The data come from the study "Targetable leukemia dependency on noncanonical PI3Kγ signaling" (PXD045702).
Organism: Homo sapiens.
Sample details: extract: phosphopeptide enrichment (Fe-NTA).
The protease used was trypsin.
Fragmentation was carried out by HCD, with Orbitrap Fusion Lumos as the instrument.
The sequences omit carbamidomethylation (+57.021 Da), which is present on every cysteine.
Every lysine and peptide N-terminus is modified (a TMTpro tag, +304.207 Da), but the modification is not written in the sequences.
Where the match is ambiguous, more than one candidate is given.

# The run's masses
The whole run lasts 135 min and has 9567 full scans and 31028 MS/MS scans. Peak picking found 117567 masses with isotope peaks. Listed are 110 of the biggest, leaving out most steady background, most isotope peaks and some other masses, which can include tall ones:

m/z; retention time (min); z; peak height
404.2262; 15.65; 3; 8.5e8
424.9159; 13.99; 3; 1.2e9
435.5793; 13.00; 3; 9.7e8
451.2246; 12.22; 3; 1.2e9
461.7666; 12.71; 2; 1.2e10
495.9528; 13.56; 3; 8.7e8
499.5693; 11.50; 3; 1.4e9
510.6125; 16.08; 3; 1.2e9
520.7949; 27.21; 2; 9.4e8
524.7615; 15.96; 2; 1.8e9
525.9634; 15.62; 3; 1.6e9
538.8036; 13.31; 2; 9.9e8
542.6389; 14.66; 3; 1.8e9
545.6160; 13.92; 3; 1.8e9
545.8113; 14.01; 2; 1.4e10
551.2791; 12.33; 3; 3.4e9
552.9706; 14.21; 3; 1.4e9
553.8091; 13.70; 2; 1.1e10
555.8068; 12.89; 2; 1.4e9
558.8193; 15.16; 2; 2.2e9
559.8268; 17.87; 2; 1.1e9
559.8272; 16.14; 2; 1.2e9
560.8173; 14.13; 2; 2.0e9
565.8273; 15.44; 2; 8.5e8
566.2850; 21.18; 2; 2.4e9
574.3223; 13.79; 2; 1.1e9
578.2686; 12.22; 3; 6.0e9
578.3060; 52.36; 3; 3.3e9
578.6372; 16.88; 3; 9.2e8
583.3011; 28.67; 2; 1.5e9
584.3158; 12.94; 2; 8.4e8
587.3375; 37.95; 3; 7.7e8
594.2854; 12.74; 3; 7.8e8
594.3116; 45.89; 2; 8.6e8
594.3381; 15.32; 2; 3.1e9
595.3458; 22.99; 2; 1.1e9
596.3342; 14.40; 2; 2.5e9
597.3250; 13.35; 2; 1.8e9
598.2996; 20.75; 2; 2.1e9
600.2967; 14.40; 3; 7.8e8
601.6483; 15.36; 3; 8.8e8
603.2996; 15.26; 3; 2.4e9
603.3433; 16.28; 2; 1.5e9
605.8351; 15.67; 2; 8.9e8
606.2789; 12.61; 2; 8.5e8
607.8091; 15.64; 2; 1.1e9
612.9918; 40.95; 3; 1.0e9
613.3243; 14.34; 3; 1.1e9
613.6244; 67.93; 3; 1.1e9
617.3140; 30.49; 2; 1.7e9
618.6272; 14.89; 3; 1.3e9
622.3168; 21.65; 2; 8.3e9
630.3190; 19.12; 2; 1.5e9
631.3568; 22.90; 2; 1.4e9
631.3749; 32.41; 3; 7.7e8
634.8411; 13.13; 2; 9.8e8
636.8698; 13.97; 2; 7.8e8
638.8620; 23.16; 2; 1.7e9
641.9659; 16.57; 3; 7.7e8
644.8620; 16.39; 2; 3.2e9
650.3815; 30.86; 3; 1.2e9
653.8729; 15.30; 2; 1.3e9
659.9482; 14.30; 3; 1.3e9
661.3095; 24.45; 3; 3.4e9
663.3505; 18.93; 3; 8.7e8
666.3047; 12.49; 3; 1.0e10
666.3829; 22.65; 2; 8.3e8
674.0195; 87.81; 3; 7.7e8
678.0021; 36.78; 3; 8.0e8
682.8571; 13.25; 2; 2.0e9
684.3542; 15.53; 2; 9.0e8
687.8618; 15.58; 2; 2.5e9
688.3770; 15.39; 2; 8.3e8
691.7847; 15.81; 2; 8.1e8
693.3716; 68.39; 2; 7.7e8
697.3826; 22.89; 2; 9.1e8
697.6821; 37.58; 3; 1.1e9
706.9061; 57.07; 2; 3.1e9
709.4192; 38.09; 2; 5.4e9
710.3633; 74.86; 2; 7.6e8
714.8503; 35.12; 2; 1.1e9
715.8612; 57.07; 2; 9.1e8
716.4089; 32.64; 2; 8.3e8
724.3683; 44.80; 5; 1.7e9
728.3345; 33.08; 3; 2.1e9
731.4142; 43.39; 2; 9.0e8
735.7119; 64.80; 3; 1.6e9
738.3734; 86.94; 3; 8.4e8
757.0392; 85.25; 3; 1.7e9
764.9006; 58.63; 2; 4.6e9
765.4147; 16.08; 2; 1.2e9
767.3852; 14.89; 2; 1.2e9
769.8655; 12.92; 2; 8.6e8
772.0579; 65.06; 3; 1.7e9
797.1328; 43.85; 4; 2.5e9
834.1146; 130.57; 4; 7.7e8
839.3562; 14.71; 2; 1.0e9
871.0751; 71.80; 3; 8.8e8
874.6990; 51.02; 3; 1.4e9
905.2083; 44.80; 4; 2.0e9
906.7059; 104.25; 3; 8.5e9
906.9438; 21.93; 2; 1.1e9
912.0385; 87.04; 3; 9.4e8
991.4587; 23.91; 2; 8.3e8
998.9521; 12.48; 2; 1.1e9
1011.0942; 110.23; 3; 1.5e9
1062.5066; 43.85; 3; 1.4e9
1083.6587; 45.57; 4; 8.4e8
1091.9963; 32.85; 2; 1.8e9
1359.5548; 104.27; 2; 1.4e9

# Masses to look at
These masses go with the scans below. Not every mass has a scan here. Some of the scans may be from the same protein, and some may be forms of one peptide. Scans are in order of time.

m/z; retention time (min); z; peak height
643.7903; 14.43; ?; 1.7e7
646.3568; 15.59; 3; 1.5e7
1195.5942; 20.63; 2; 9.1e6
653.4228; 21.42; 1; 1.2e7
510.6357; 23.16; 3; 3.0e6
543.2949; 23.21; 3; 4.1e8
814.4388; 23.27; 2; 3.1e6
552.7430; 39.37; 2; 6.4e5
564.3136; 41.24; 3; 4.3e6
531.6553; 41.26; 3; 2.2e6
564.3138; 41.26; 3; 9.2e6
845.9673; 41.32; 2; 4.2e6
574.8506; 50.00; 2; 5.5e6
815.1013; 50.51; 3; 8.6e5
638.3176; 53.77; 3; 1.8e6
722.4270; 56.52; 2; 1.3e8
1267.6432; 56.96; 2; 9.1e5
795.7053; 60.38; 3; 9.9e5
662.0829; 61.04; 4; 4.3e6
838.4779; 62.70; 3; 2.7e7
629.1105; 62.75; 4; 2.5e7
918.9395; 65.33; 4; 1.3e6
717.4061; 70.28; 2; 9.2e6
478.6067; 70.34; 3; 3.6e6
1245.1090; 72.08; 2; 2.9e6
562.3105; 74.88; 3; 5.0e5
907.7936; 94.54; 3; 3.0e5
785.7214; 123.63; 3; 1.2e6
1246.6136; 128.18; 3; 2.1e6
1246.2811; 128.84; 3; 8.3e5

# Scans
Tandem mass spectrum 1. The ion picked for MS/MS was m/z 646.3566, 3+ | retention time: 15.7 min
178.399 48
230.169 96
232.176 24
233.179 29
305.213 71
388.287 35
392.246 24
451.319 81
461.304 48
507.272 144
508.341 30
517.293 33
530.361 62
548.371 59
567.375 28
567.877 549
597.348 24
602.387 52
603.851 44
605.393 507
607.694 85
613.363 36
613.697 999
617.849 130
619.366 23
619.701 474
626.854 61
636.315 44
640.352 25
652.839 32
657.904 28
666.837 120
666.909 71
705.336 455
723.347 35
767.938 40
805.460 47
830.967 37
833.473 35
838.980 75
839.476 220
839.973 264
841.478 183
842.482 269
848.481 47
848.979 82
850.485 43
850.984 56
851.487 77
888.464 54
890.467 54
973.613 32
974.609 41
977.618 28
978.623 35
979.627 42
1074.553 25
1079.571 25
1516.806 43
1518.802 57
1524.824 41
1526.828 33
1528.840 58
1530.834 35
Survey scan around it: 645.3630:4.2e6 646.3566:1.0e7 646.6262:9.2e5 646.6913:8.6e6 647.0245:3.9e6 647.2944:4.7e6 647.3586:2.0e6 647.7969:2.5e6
Suggested sequence: SDES[+79.9663]PKPGK (near certain)
Protein: Anillin (ANLN, Q9NQW6)
Peaks accounted for:
- 613.697: precursor-H3PO4+++
- 567.877: y5++
- 605.393: y3
- 705.336: b4-H3PO4
- 507.272: b2
- 617.849: b6-H3PO4++
- 666.837: b6++
- 451.319: y1
- 666.909: y7-H3PO4++
- 305.213: whole tag
- 530.361: internal-PK
- 602.387: y6-H3PO4++
- 636.315: b3
- 508.341: y2
- 640.352: precursor-H2O+++
- 392.246: b1

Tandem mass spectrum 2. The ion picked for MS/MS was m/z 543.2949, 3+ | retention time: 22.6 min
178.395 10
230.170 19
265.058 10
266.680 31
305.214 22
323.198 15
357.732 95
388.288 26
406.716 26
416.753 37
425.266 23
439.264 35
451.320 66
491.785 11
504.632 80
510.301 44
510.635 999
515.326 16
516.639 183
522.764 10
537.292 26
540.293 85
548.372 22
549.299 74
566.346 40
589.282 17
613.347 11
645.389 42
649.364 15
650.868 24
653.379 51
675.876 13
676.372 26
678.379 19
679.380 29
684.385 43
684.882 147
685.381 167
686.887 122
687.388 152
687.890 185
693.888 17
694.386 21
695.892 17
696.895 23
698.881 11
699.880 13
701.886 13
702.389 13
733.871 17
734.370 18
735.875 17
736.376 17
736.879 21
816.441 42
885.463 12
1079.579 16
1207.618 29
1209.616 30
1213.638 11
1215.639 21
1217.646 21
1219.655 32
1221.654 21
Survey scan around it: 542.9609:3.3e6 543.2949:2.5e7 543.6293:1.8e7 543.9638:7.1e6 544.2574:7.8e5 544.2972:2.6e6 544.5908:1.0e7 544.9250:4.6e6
Suggested sequence: ARLS[+79.9663]YSDK (near certain)
Protein: Protein kinase C delta type (PRKCD, Q05655)
Peaks accounted for:
- 510.635: precursor-H3PO4+++
- 357.732: b4-H3PO4++
- 540.293: b7-H3PO4++
- 451.320: y1
- 653.379: y3
- 816.441: y4
- 566.346: y2
- 439.264: b5-H3PO4++
- 266.680: b2++
- 406.716: b4++
- 537.292: precursor-H2O+++
- 305.214: whole tag
- 589.282: b7++
- 1079.579: b7-H3PO4
- 515.326: b2-NH3
- 885.463: y5-H3PO4
- 522.764: b6-H2O++

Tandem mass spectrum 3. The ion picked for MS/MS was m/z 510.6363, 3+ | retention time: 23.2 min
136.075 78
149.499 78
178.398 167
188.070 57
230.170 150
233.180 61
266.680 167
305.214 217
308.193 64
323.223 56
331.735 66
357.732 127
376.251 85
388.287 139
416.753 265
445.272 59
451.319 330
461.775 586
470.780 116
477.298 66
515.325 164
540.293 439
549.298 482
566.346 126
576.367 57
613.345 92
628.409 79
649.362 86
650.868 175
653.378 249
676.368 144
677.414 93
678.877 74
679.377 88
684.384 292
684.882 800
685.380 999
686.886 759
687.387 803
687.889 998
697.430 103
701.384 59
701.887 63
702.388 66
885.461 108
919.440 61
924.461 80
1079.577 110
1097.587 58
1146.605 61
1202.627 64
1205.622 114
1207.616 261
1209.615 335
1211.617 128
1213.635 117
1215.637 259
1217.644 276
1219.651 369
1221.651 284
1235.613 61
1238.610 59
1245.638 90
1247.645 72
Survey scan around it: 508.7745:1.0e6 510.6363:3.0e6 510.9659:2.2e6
Relative to scan 2, this peptide measures about 97.98 Da lighter. Recurring here: scan 2's b2++, y1, y2 and y3. Moved by the same mass, divided by the ion's charge: that scan's b4++ to 357.732, b7++ to 540.293.
Suggested sequence: ARLS[-18.0106]YSDK (very likely)
Protein: Protein kinase C delta type (PRKCD, Q05655)
Peaks accounted for:
- 540.293: b7++
- 451.319: y1
- 653.378: y3
- 305.214: whole tag
- 266.680: b2++
- 515.325: b2-NH3
- 357.732: b4++
- 566.346: y2
- 1079.577: b7
- 885.461: y5
- 697.430: b4-NH3
- 376.251: b1
- 628.409: b3-NH3
- 136.075: immonium Y
- 323.223: b3++

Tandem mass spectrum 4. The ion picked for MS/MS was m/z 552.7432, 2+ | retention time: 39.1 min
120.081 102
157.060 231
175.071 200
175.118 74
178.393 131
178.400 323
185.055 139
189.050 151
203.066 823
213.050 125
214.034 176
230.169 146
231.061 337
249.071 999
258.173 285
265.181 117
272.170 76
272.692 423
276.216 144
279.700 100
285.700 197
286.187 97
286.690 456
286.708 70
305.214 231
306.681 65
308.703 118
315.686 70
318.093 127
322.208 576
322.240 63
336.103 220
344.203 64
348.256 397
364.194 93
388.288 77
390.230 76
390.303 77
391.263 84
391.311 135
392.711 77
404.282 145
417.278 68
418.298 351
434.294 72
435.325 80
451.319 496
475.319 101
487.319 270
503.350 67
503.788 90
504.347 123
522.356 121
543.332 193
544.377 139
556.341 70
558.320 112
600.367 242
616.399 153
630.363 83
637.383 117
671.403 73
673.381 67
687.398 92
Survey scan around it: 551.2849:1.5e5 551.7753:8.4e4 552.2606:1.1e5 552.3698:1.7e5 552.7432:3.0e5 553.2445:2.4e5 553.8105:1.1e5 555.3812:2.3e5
Suggested sequence: none found

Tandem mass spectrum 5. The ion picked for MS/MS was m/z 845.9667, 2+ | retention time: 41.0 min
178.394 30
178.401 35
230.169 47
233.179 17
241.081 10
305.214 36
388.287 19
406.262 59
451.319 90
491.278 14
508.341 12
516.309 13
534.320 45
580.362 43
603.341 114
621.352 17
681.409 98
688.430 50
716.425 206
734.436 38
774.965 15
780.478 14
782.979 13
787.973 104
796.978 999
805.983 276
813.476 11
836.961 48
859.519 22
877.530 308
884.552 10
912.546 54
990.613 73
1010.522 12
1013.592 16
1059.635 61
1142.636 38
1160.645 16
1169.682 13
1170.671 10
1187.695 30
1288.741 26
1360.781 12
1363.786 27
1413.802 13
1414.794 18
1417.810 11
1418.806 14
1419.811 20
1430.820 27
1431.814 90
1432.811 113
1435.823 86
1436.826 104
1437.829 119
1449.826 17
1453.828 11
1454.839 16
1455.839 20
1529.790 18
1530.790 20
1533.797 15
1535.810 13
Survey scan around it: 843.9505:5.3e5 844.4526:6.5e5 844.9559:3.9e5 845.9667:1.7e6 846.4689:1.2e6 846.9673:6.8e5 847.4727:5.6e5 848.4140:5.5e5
Suggested sequence: TQS[+79.9663]LPVTEK (near certain)
Protein: Anillin (ANLN, Q9NQW6)
Peaks accounted for:
- 796.978: precursor-H3PO4++
- 877.530: y5
- 716.425: b4-H3PO4
- 603.341: b3-H3PO4
- 681.409: y3
- 451.319: y1
- 990.613: y6
- 1059.635: y7-H3PO4
- 406.262: b1
- 912.546: b6-H3PO4
- 836.961: precursor-H2O++
- 534.320: b2
- 580.362: y2
- 1142.636: b8-H3PO4
- 305.214: whole tag
- 1187.695: y8-H3PO4
- 859.519: y5-H2O
- 1013.592: b7-H3PO4
- 780.478: y4
- 516.309: b2-H2O
- 1010.522: b6
- 813.476: b5-H3PO4

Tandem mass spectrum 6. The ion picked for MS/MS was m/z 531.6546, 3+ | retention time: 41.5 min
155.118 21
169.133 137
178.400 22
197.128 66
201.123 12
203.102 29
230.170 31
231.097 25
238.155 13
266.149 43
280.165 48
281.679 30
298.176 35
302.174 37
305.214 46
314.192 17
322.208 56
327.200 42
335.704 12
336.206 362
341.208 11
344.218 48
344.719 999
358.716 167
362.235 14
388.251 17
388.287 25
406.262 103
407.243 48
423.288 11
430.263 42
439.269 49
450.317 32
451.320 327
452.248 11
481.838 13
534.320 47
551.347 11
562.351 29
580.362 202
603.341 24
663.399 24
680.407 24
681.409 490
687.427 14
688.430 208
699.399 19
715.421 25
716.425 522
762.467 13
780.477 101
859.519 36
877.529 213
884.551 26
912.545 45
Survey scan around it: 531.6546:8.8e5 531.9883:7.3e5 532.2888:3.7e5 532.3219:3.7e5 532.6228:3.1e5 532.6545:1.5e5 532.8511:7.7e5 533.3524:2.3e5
Compared with scan 5, this peptide measures about 97.98 Da lighter. The peaks in common include that scan's b1, b2, y1, y2, y3, y4 and y5. Moved by the same mass: scan 5's b6 to 912.545.
Suggested sequence: TQS[-18.0106]LPVTEK (very likely)
Protein: Anillin (ANLN, Q9NQW6)
Peaks accounted for:
- 716.425: b4
- 681.409: y3
- 451.320: y1
- 877.529: y5
- 688.430: a4
- 580.362: y2
- 169.133: internal-PV-CO
- 406.262: b1
- 780.477: y4
- 197.128: internal-PV
- 439.269: y5++
- 280.165: internal-S[-18.0106]LP
- 534.320: b2
- 305.214: whole tag
- 912.545: b6
- 430.263: y5-H2O++
- 859.519: y5-H2O
- 298.176: internal-PVT
- 281.679: y2-H2O++
- 562.351: y2-H2O
- 203.102: internal-TE-CO
- 884.551: a6
- 231.097: internal-TE
- 603.341: b3
- 663.399: y3-H2O
- 699.399: b4-NH3
- 762.467: y4-H2O
- 201.123: internal-VT
- 341.208: y3++

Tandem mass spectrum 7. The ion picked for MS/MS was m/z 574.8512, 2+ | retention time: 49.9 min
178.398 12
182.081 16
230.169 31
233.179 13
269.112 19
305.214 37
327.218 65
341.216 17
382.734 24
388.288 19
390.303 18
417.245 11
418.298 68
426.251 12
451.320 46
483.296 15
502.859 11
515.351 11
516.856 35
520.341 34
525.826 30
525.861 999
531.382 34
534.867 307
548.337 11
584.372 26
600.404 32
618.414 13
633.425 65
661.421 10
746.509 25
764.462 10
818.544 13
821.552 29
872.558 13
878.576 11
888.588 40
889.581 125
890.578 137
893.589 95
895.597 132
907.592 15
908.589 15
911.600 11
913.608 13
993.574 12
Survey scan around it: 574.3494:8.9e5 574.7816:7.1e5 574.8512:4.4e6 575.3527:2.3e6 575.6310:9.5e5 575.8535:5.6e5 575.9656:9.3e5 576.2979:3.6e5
Suggested sequence: no reliable match

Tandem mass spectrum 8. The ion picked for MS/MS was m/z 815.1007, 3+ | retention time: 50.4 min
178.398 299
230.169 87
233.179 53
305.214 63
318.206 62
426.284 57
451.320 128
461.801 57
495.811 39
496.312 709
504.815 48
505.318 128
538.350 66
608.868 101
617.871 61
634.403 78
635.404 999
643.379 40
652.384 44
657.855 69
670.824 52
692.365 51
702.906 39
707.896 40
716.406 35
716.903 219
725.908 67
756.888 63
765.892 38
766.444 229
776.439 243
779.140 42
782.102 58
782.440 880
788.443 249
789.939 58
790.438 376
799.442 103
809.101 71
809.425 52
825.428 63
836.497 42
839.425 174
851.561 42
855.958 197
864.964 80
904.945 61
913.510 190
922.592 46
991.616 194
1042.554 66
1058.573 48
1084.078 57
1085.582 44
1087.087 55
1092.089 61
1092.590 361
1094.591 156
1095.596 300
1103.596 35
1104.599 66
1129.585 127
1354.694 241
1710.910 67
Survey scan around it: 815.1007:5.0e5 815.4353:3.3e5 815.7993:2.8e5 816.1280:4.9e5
Suggested sequence: NKAS[+79.9663]PQSEFMPSK (near certain)
Protein: Anillin (ANLN, Q9NQW6)
Peaks accounted for:
- 635.404: y3
- 782.440: precursor-H3PO4+++
- 496.312: b4-H3PO4++
- 790.438: b9-H3PO4++
- 1354.694: y9
- 766.444: y4
- 716.903: b8-H3PO4++
- 855.958: b10-H3PO4++
- 991.616: b4-H3PO4
- 913.510: y5
- 839.425: b9++
- 451.320: y1
- 1129.585: y7
- 608.868: b6-H3PO4++
- 809.101: precursor-H2O+++
- 657.855: b6++
- 1710.910: b10-H3PO4
- 1042.554: y6
- 538.350: y2
- 305.214: whole tag
- 756.888: b8-H2O++
- 318.206: y3++
- 904.945: b10++
- 426.284: b2++
- 461.801: b3++
- 809.425: precursor-NH3+++
- 692.365: b7-H2O++
- 922.592: b3
- 652.384: b7-H3PO4++
- 851.561: b2
- 765.892: b8++

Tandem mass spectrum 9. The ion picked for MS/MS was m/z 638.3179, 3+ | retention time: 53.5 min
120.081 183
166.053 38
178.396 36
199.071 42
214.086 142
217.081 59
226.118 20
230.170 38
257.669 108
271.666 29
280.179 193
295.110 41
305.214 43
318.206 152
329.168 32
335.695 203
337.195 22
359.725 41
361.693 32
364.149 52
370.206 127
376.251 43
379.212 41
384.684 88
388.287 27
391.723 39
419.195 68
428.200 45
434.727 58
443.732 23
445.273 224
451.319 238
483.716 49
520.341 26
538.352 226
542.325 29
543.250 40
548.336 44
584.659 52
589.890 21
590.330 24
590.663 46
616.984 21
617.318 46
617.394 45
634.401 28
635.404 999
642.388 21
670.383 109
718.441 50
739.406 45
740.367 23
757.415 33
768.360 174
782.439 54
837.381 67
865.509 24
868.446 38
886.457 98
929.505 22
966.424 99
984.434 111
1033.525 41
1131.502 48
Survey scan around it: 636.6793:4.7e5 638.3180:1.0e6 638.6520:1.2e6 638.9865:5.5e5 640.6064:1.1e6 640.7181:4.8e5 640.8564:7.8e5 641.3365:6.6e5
Against scan 8, this peptide measures about 530.35 Da lighter. Shared peaks include scan 8's y1, y2, y3 and y3++.
Suggested sequence: AS[+79.9663]PQSEFM[+15.9949]PSK (near certain)
Protein: Anillin (ANLN, Q9NQW6)
Peaks accounted for:
- 635.404: y3
- 451.319: y1
- 538.352: y2
- 445.273: b2-H3PO4
- 120.081: immonium F
- 768.360: b4
- 318.206: y3++
- 984.434: b6
- 670.383: b4-H3PO4
- 966.424: b6-H2O
- 886.457: b6-H3PO4
- 837.381: b5-H2O
- 217.081: internal-SE
- 782.439: y4
- 364.149: internal-SEF
- 718.441: y4-CH4SO
- 1131.502: b7
- 617.394: y3-H2O
- 305.214: whole tag
- 376.251: b1
- 199.071: internal-SE-H2O
- 295.110: internal-FM[+15.9949]
- 359.725: y4-CH4SO++
- 1033.525: b7-H3PO4
- 543.250: b2
- 391.723: y4++
- 757.415: b5-H3PO4
- 542.325: b3-H3PO4
- 520.341: y2-H2O
- 865.509: y5-CH4SO
- 740.367: a4
- 929.505: y5
- 616.984: precursor-CH4SO+++
- 226.118: internal-PQ

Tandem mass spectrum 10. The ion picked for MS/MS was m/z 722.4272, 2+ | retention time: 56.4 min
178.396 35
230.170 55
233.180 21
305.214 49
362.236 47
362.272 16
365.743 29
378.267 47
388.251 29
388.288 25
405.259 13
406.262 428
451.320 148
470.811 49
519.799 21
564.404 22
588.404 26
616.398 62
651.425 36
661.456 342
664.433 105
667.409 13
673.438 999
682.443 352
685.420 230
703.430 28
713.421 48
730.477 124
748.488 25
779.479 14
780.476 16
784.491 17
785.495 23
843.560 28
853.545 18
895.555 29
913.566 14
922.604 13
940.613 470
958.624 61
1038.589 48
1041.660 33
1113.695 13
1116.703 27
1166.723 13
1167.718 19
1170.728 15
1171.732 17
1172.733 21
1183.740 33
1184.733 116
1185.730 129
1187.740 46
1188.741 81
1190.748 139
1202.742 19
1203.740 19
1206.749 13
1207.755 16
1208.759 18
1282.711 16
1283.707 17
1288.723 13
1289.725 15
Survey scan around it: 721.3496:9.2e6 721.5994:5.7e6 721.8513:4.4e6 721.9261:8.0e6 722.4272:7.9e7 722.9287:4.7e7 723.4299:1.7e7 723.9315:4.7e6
Suggested sequence: TPIS[+79.9663]PLK (very likely)
Protein: Anillin (ANLN, Q9NQW6) (or a close relative)
Peaks accounted for:
- 673.438: precursor-H3PO4++
- 940.613: y6-H3PO4
- 406.262: b1
- 661.456: y3
- 685.420: b4-H3PO4
- 451.320: y1
- 730.477: y4-H3PO4
- 616.398: b3
- 305.214: whole tag
- 470.811: y6-H3PO4++
- 713.421: precursor-H2O++
- 1038.589: y6
- 378.267: a1
- 895.555: b6-H3PO4
- 365.743: y4-H3PO4++
- 843.560: y5-H3PO4
- 588.404: a3
- 564.404: y2
- 519.799: y6++

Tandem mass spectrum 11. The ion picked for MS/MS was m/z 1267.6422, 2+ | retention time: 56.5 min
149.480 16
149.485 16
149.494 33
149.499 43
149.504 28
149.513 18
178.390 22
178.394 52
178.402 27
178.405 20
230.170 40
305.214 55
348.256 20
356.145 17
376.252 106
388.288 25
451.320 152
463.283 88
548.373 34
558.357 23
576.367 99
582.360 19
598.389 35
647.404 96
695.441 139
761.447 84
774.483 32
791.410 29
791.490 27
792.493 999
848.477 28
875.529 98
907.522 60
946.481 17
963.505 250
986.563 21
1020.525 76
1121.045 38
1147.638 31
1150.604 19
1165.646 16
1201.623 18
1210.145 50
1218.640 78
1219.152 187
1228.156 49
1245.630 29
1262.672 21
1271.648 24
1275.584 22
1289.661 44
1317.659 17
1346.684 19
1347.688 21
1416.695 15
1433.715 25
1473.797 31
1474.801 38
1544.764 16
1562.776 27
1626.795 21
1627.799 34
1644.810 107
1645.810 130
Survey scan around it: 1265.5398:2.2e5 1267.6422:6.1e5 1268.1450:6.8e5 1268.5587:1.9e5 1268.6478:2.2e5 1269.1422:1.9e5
Suggested sequence: ASIANSDGPTAGSQT[+79.9663]PPFK (near certain)
Protein: Phosphatase and actin regulator 2 (PHACTR2, O75167)
Peaks accounted for:
- 792.493: y4
- 963.505: b7
- 451.320: y1
- 695.441: y3
- 1645.810: b15-H3PO4 isotope
- 1644.810: b15-H3PO4
- 376.252: b1
- 576.367: b3
- 875.529: y5-H3PO4
- 647.404: b4
- 463.283: b2
- 761.447: b5
- 1020.525: b8
- 305.214: whole tag
- 1289.661: b11
- 1474.801: y12-H3PO4 isotope
- 598.389: y2
- 548.373: a3
- 774.483: y4-H2O
- 1473.797: y12-H3PO4
- 1147.638: y8-H3PO4
- 1245.630: y8
- 848.477: b6
- 1433.715: b13
- 1271.648: b11-H2O
- 558.357: b3-H2O
- 1347.688: b12 isotope
- 348.256: a1
- 1346.684: b12
- 946.481: b7-NH3
- 1544.764: b14-NH3
- 1416.695: b13-NH3

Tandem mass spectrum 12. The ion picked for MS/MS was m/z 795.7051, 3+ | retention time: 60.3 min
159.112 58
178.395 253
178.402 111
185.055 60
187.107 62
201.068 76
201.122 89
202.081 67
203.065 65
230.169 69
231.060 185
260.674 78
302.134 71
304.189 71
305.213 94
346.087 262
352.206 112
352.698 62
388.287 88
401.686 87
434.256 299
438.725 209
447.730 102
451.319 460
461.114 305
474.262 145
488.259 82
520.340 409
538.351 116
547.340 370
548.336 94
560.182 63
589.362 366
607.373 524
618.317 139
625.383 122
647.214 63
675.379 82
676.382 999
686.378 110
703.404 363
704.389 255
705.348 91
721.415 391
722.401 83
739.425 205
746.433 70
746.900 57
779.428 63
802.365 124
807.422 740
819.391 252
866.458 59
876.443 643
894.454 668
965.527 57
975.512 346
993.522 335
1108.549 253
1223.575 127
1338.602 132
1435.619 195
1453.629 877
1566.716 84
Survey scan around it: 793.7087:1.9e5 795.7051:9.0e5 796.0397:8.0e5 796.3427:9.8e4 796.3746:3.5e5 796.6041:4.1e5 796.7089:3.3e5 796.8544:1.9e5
Suggested sequence: EIEMSVDDDDINSS[+79.9663]K (near certain)
Protein: Anillin (ANLN, Q9NQW6)
Peaks accounted for:
- 676.382: b3
- 1453.629: b10
- 807.422: b4
- 894.454: b5
- 876.443: b5-H2O
- 607.373: y3-H3PO4
- 451.319: y1
- 520.340: y2-H3PO4
- 721.415: y4-H3PO4
- 547.340: b2
- 975.512: b6-H2O
- 993.522: b6
- 461.114: internal-DDDD
- 434.256: b1
- 346.087: internal-DDD
- 1108.549: b7
- 819.391: y4
- 1435.619: b10-H2O
- 231.060: internal-DD
- 618.317: y2
- 1338.602: b9
- 1223.575: b8
- 802.365: y4-NH3
- 305.213: whole tag
- 705.348: y3
- 401.686: y4-NH3++
- 1566.716: b11
- 260.674: y2-H3PO4++
- 302.134: internal-SVD
- 304.189: y3-H3PO4++
- 202.081: internal-NS
- 203.065: internal-DD-CO
- 779.428: a4
- 187.107: internal-SV
- 866.458: a5
- 159.112: internal-SV-CO
- 965.527: a6

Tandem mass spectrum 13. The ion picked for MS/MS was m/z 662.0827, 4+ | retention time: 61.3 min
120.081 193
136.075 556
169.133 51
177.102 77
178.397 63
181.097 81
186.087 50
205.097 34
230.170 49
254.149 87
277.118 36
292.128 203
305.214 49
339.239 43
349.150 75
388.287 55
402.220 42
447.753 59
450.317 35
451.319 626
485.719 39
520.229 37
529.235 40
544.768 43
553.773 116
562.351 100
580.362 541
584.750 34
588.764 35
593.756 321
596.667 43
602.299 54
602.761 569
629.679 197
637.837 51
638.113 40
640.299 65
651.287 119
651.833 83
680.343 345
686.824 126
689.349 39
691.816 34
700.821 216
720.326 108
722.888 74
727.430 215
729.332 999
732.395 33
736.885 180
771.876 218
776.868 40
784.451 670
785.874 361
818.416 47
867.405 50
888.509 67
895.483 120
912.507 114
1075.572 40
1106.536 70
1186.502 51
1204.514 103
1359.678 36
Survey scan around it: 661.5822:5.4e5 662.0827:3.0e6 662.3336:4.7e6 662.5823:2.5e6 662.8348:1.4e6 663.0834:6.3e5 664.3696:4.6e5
Suggested sequence: RSDS[+79.9663]ASSEPVGIYQGFEK (likely); RS[+79.9663]DSASSEPVGIYQGFEK (long shot); RSDSAS[+79.9663]SEPVGIYQGFEK (long shot)
The doubt is over which residue is modified.
Protein: Protein kinase C delta type (PRKCD, Q05655)
Peaks accounted for (first sequence):
- 729.332: b11++
- 784.451: y4
- 451.319: y1
- 602.761: b8++
- 136.075: immonium Y
- 580.362: y2
- 785.874: b12++
- 680.343: b11-H3PO4++
- 593.756: b8-H2O++
- 700.821: b10++
- 727.430: y3
- 292.128: internal-YQ
- 120.081: immonium F
- 736.885: b12-H3PO4++
- 895.483: y5-NH3
- 651.287: b9++
- 553.773: b8-H3PO4++
- 912.507: y5
- 720.326: b11-H2O++
- 1204.514: b8
- 562.351: y2-H2O
- 254.149: internal-PVG
- 651.833: b10-H3PO4++
- 177.102: internal-GF-CO
- 349.150: internal-YQG
- 1106.536: b8-H3PO4
- 447.753: y5-H2O++
- 602.299: b9-H3PO4++
- 1186.502: b8-H2O
- 186.087: internal-QG
- 867.405: b13++
- 305.214: whole tag
- 818.416: b13-H3PO4++
- 402.220: b5-H3PO4++
- 1075.572: y6
- 529.235: b7-H2O++
- 776.868: b12-H2O++
- 485.719: b6-H2O++
- 277.118: internal-FE
- 1359.678: b11-H3PO4
- 691.816: b10-H2O++
- 205.097: internal-GF
- 732.395: b4-H3PO4

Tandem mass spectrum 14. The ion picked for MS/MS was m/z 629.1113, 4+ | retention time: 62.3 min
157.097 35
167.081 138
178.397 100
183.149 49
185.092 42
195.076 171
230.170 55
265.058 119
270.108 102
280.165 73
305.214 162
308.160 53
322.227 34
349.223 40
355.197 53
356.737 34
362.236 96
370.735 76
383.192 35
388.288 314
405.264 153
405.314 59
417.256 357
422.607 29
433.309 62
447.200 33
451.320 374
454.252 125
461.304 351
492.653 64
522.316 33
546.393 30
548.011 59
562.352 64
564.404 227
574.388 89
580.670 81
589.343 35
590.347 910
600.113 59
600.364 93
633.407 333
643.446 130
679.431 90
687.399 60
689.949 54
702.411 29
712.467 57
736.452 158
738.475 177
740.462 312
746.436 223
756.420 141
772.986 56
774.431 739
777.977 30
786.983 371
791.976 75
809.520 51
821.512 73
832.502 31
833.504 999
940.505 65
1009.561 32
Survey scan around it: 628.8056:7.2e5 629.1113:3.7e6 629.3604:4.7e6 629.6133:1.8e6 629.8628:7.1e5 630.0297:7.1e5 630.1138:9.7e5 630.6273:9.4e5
Suggested sequence: GVEPSPS[+79.9663]PIKPGDIK (near certain)
Protein: Ubiquitin recognition factor in ER-associated degradation protein 1 (UFD1, Q92890)
Peaks accounted for:
- 833.504: y5
- 590.347: b3
- 774.431: b5
- 451.320: y1
- 417.256: y5++
- 461.304: b2
- 633.407: y6++
- 564.404: y2
- 746.436: a5
- 738.475: y8++
- 305.214: whole tag
- 736.452: y4
- 756.420: b5-H2O
- 167.081: internal-PS-H2O
- 643.446: internal-PIK
- 265.058: internal-PS[+79.9663]
- 270.108: internal-PGD
- 362.236: b1
- 679.431: y3
- 580.670: y10+++
- 791.976: b10-H3PO4++
- 821.512: y10-H3PO4++
- 940.505: b7-H3PO4
- 562.352: a3
- 492.653: y8+++
- 433.309: a2
- 687.399: b4
- 772.986: y9-H3PO4++
- 689.949: y7++
- 185.092: internal-PS
- 157.097: internal-PS-CO
- 383.192: internal-PGDI
- 546.393: y2-H2O
- 702.411: internal-KPGD
- 422.607: y6+++

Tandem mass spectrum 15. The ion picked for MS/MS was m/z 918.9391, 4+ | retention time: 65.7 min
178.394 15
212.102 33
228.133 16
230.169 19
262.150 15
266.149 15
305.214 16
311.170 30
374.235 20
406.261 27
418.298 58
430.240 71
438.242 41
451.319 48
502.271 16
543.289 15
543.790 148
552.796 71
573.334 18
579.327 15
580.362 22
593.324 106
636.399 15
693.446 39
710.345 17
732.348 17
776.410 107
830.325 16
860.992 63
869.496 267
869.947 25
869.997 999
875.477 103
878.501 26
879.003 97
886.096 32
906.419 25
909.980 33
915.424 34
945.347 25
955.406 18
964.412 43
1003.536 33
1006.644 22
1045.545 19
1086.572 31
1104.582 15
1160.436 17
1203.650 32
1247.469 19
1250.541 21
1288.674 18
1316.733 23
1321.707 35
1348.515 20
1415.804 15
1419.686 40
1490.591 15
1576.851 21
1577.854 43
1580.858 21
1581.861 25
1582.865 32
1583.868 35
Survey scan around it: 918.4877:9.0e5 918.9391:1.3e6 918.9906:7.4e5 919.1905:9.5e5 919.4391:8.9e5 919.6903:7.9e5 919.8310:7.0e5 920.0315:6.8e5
Suggested sequence: TPSGEVQTVLVQDSPPATAAATSNTTCSS[+79.9663]PASR (likely); TPSGEVQTVLVQDSPPATAAATSNTTCS[+79.9663]SPASR (long shot); TPSGEVQTVLVQDSPPATAAATSNTT[+79.9663]CSSPASR (long shot)
The doubt is over which residue is modified.
Protein: Transcription factor Sp2 (SP2, Q02086)
Peaks accounted for (first sequence):
- 776.410: b5
- 875.477: b6
- 430.240: y4
- 964.412: y19++
- 915.424: y19-H3PO4++
- 1003.536: b7
- 1203.650: b9
- 1086.572: b8-H2O
- 406.261: b1
- 945.347: y8
- 1316.733: b10
- 1250.541: y12-H3PO4
- 1348.515: y12
- 1247.469: y11
- 955.406: y19-H2O++
- 1160.436: y10
- 305.214: whole tag
- 1104.582: b8
- 1490.591: y14
- 262.150: y2
- 266.149: internal-PPA
- 1415.804: b11

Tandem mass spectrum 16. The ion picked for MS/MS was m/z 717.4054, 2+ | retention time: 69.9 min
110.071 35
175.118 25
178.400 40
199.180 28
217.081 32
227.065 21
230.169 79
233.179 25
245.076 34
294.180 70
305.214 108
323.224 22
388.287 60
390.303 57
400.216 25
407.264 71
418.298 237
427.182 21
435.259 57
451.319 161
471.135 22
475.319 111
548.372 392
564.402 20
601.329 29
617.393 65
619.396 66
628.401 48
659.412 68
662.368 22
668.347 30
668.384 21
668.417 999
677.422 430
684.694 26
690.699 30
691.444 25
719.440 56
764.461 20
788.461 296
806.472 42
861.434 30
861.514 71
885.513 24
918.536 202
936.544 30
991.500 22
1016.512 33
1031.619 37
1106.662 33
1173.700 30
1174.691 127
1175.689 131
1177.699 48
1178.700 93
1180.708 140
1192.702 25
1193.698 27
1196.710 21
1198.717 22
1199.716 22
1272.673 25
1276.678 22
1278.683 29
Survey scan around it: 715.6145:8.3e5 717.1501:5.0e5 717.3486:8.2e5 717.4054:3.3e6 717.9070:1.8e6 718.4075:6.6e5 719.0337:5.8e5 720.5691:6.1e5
Suggested sequence: LGPFS[+79.9663]PK (near certain)
Protein: Zinc finger protein 296 (ZNF296, Q8WUU4)
Peaks accounted for:
- 668.417: precursor-H3PO4++
- 548.372: y2
- 788.461: b5-H3PO4
- 418.298: b1
- 918.536: y6-H3PO4
- 451.319: y1
- 475.319: b2
- 305.214: whole tag
- 861.514: y5-H3PO4
- 617.393: y3-H3PO4
- 390.303: a1
- 719.440: b4
- 1016.512: y6
- 691.444: a4
- 885.513: b6-H3PO4
- 764.461: y4-H3PO4

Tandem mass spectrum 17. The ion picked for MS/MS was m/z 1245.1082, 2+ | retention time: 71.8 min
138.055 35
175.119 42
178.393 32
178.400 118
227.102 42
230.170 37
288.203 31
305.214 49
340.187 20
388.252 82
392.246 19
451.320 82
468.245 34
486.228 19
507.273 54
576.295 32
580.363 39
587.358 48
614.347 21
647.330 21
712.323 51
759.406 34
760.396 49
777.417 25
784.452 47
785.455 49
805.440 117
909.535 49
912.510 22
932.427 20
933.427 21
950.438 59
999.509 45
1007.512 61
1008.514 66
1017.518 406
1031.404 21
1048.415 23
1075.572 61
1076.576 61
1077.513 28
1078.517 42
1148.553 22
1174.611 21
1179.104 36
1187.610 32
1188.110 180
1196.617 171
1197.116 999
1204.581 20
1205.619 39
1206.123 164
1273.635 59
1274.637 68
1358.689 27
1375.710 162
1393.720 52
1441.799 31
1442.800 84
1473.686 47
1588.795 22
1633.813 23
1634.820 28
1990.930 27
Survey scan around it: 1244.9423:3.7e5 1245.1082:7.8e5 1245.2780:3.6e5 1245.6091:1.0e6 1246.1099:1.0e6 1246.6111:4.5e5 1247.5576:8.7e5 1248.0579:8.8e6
Suggested sequence: SDS[+79.9663]ASSEPVGIYQGFEK (toss-up); SDSASS[+79.9663]EPVGIYQGFEK (long shot); SDSAS[+79.9663]SEPVGIYQGFEK (long shot)
The doubt is over which residue is modified.
Protein: Protein kinase C delta type (PRKCD, Q05655)
Peaks accounted for (first sequence):
- 451.320: y1
- 1076.576: y6 isotope
- 1075.572: y6
- 950.438: b7-H3PO4
- 507.273: b2
- 305.214: whole tag
- 784.452: y4
- 580.363: y2
- 576.295: b3-H3PO4
- 1441.799: y10
- 777.417: y11-NH3++
- 1048.415: b7
- 912.510: y5
- 647.330: b4-H3PO4
- 392.246: b1

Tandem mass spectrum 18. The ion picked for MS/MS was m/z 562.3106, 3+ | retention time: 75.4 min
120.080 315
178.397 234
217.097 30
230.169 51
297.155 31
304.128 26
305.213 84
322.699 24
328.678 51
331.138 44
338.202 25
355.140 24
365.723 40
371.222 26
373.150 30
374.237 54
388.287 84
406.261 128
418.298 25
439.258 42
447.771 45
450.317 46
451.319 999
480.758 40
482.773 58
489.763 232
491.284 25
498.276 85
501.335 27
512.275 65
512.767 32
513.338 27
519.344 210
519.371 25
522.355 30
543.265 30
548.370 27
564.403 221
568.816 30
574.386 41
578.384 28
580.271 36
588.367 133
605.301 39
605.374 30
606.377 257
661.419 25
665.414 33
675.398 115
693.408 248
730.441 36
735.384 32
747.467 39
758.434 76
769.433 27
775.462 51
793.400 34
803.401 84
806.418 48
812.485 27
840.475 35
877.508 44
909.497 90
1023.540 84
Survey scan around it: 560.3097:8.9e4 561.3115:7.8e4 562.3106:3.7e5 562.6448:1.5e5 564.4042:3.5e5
Suggested sequence: TLSSFS[+79.9663]NLK (near certain)
Protein: Zinc finger protein 296 (ZNF296, Q8WUU4)
Peaks accounted for:
- 451.319: y1
- 120.080: immonium F
- 606.377: b3
- 693.408: b4
- 564.403: y2
- 519.344: b2
- 588.367: b3-H2O
- 406.261: b1
- 675.398: b4-H2O
- 909.497: b6-H3PO4
- 1023.540: b7-H3PO4
- 305.213: whole tag
- 374.237: y4-H3PO4++
- 447.771: y5-H3PO4++
- 747.467: y4-H3PO4
- 840.475: b5
- 665.414: a4
- 578.384: a3
- 501.335: b2-H2O
- 812.485: a5
- 661.419: y3-NH3
- 491.284: y6-H3PO4++

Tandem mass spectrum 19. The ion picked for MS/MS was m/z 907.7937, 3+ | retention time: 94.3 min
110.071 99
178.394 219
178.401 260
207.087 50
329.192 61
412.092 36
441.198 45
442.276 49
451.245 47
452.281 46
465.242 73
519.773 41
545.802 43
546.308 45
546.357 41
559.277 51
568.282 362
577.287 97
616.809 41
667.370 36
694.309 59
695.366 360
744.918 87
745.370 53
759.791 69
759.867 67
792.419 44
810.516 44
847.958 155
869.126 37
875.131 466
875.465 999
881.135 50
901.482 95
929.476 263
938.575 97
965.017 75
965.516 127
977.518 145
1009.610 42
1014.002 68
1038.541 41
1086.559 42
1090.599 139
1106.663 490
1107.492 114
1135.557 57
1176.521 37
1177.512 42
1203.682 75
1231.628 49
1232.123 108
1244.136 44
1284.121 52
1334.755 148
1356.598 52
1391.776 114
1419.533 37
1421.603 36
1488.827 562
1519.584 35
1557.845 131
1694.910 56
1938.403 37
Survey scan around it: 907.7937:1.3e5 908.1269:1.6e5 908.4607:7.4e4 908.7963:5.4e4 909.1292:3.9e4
Suggested sequence: FGGEPHHS[+79.9663]PGPMPAGAALLALGPR (near certain)
Protein: Zinc finger protein 296 (ZNF296, Q8WUU4)
Peaks accounted for:
- 875.465: precursor-H3PO4+++ isotope
- 1488.827: y16
- 1106.663: y12
- 875.131: precursor-H3PO4+++
- 568.282: b8-H3PO4++
- 695.366: b4
- 929.476: b6
- 847.958: y18-H3PO4++
- 1334.755: y14
- 1557.845: y17-H3PO4
- 965.516: y20-H3PO4++ isotope
- 1391.776: y15
- 110.071: immonium H
- 938.575: y10
- 901.482: a6
- 744.918: y16++
- 965.017: y20-H3PO4++
- 465.242: b6++
- 1014.002: y20++
- 329.192: y3
- 694.309: b10++
- 1694.910: y18-H3PO4
- 442.276: y4
- 452.281: b1
- 792.419: b5
- 810.516: y8
- 1086.559: y23-H3PO4++
- 1009.610: y11
- 616.809: b9-H3PO4++
- 667.370: a4

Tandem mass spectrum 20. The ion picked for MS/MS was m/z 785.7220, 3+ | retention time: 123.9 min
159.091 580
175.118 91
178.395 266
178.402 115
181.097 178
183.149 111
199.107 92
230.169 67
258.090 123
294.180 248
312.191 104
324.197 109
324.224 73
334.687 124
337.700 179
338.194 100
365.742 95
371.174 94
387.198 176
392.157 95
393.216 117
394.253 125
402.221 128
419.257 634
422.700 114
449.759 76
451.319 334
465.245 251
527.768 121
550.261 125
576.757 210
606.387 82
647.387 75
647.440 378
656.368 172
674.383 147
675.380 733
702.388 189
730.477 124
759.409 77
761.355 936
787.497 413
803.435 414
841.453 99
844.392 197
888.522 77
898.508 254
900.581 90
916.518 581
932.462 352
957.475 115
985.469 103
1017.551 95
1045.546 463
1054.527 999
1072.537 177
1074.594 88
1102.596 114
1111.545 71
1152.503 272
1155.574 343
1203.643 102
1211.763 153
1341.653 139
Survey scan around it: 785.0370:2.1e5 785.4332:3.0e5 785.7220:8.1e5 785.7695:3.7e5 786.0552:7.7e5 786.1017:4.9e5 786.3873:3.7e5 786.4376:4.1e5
Suggested sequence: NPWTLWTPLT[+79.9663]PNYPDR (near certain)
Protein: Zinc finger protein 296 (ZNF296, Q8WUU4)
Peaks accounted for:
- 1054.527: y9-H3PO4
- 761.355: y6
- 419.257: b1
- 916.518: b5
- 159.091: immonium W
- 803.435: b4
- 1155.574: y10-H3PO4
- 1152.503: y9
- 898.508: b5-H2O
- 294.180: internal-TPL-H2O
- 576.757: y9++
- 844.392: y7-H3PO4
- 702.388: b3
- 181.097: internal-TP-H2O
- 387.198: y3
- 1341.653: y11-H3PO4
- 550.261: y4
- 527.768: y9-H3PO4++
- 957.475: y8-H3PO4
- 1102.596: b6
- 422.700: y7-H3PO4++
- 312.191: internal-TPL
- 1203.643: b7
- 392.157: internal-PLT[+79.9663]
- 199.107: internal-TP
- 175.118: y1
- 888.522: a5

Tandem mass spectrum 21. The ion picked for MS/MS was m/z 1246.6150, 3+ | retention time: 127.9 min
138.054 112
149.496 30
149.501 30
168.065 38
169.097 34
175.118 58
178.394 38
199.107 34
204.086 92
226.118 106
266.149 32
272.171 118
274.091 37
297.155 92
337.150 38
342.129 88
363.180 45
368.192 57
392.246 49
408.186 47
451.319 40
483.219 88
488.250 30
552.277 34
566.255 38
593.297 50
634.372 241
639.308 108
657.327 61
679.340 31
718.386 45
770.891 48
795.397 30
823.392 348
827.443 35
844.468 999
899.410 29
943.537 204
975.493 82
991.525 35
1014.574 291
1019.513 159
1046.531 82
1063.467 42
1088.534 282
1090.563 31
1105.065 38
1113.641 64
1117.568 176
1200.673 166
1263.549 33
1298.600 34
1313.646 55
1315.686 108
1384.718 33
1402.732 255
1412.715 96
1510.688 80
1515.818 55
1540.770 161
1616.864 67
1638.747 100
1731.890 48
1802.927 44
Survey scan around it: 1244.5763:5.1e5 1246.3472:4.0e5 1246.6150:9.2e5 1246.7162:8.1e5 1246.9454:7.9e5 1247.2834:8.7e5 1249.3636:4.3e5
Suggested sequence: SCSPSPVS[+79.9663]PQVQPQAADTISDSVAVPASLLGMR selected as M+1 (near certain)
Protein: Anillin (ANLN, Q9NQW6)
Peaks accounted for:
- 844.468: y8
- 823.392: b5
- 1014.574: y10
- 1088.534: b8-H3PO4
- 1402.732: y14
- 943.537: y9
- 1200.673: y12
- 1540.770: b12-H3PO4
- 1019.513: b7
- 639.308: b3
- 226.118: internal-PQ
- 1638.747: b12
- 1412.715: b11-H3PO4
- 297.155: internal-PQA
- 483.219: internal-PQAAD
- 1510.688: b11
- 1616.864: y16
- 1113.641: y11
- 175.118: y1
- 368.192: internal-PQAA
- 1515.818: y15
- 1313.646: b10-H3PO4
- 392.246: b1
- 1731.890: y17
- 363.180: y3
- 1802.927: y18
- 1105.065: y22-H2O++
- 827.443: y8-NH3
- 552.277: b2
- 169.097: internal-PA
- 1384.718: y14-H2O
- 795.397: a5

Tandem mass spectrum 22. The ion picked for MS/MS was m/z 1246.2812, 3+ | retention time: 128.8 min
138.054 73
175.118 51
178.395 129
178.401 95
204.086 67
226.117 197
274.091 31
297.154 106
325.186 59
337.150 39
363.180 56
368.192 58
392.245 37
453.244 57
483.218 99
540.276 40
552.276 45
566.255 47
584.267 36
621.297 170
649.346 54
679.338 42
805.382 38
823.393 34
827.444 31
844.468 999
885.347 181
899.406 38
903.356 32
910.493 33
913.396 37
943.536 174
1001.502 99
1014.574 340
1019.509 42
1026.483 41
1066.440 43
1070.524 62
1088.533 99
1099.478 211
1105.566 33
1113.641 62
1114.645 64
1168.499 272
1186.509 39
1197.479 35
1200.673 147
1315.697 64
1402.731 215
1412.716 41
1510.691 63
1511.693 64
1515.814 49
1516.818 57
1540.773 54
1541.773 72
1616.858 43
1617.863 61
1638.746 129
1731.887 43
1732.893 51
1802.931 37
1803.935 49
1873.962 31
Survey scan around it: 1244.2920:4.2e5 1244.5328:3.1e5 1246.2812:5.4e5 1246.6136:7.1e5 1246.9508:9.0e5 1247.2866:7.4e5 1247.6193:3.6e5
Suggested sequence: SCS[+79.9663]PSPVSPQVQPQAADTISDSVAVPASLLGMR (very likely)
Protein: Anillin (ANLN, Q9NQW6)
Peaks accounted for:
- 844.468: y8
- 1014.574: y10
- 1168.499: b8-H2O
- 1402.731: y14
- 1099.478: b7
- 226.117: internal-PQ
- 885.347: b5-H2O
- 943.536: y9
- 621.297: b3-H3PO4
- 1200.673: y12
- 1638.746: b12
- 297.154: internal-PQA
- 1088.533: b8-H3PO4
- 483.218: internal-PQAAD
- 1541.773: b12-H3PO4 isotope
- 1114.645: y11 isotope
- 1511.693: b11 isotope
- 1315.697: y13
- 1510.691: b11
- 1113.641: y11
- 1617.863: y16 isotope
- 325.186: internal-PQV
- 368.192: internal-PQAA
- 1516.818: y15 isotope
- 453.244: internal-PQVQ
- 363.180: y3
- 649.346: y13-H2O++
- 1540.773: b12-H3PO4
- 1732.893: y17 isotope
- 175.118: y1
- 1515.814: y15
- 1803.935: y18 isotope
- 552.276: b2
- 1731.887: y17
- 1616.858: y16
- 1412.716: b11-H3PO4
- 1186.509: b8
- 805.382: b5-H3PO4
- 392.245: b1
- 1802.931: y18
- 584.267: internal-PQAADT
- 1105.566: y22-NH3++
- 903.356: b5
- 827.444: y8-NH3
- 1873.962: y19

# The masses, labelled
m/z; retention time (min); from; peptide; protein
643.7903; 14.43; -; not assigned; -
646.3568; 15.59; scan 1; SDES[+79.9663]PKPGK; ANLN
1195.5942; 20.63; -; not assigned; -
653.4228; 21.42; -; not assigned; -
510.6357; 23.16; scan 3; ARLS[-18.0106]YSDK; PRKCD
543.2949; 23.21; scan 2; ARLS[+79.9663]YSDK; PRKCD
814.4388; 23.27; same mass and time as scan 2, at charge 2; ARLS[+79.9663]YSDK; PRKCD
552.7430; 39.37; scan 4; not assigned; -
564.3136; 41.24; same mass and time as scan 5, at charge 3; TQS[+79.9663]LPVTEK; ANLN
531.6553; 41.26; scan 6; TQS[-18.0106]LPVTEK; ANLN
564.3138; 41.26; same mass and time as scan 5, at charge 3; TQS[+79.9663]LPVTEK; ANLN
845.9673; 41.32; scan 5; TQS[+79.9663]LPVTEK; ANLN
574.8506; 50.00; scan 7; not assigned; -
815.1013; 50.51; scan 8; NKAS[+79.9663]PQSEFMPSK; ANLN
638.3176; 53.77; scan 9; AS[+79.9663]PQSEFM[+15.9949]PSK; ANLN
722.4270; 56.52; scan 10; TPIS[+79.9663]PLK; ANLN (or a close relative)
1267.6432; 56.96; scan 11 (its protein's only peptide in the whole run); ASIANSDGPTAGSQT[+79.9663]PPFK; PHACTR2 (rests on one peptide)
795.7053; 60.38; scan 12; EIEMSVDDDDINSS[+79.9663]K; ANLN
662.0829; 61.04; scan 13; RSDS[+79.9663]ASSEPVGIYQGFEK (site uncertain); PRKCD
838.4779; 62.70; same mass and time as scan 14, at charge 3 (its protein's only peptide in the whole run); GVEPSPS[+79.9663]PIKPGDIK; UFD1 (rests on one peptide)
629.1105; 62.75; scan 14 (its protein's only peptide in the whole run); GVEPSPS[+79.9663]PIKPGDIK; UFD1 (rests on one peptide)
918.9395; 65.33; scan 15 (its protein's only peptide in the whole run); TPSGEVQTVLVQDSPPATAAATSNTTCSS[+79.9663]PASR (site uncertain); SP2 (rests on one peptide)
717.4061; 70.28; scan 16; LGPFS[+79.9663]PK; ZNF296
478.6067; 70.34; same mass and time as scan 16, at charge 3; LGPFS[+79.9663]PK; ZNF296
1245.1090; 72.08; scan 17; SDS[+79.9663]ASSEPVGIYQGFEK (site uncertain); PRKCD
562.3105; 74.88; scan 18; TLSSFS[+79.9663]NLK; ZNF296
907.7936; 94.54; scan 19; FGGEPHHS[+79.9663]PGPMPAGAALLALGPR; ZNF296
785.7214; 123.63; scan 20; NPWTLWTPLT[+79.9663]PNYPDR; ZNF296
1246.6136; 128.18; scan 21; SCSPSPVS[+79.9663]PQVQPQAADTISDSVAVPASLLGMR selected as M+1; ANLN
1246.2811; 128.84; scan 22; SCS[+79.9663]PSPVSPQVQPQAADTISDSVAVPASLLGMR; ANLN

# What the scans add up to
- Scans 1, 5, 6, 8, 9, 10, 12, 21 and 22: 7 peptides of Anillin (ANLN, Q9NQW6). These scans cover residues 95-127, 320-326, 483-491, 549-563, 639-647 and 789-801 of its 1124 residues. 1 of the peptides could also come from a close relative.
- Scans 2, 3, 13 and 17: 3 peptides of Protein kinase C delta type (PRKCD, Q05655). These scans cover residues 301-318 and 642-649 of its 676 residues.
- Scans 16, 18, 19 and 20: 4 peptides of Zinc finger protein 296 (ZNF296, Q8WUU4). These scans cover residues 48-54, 62-101 and 239-247 of its 475 residues.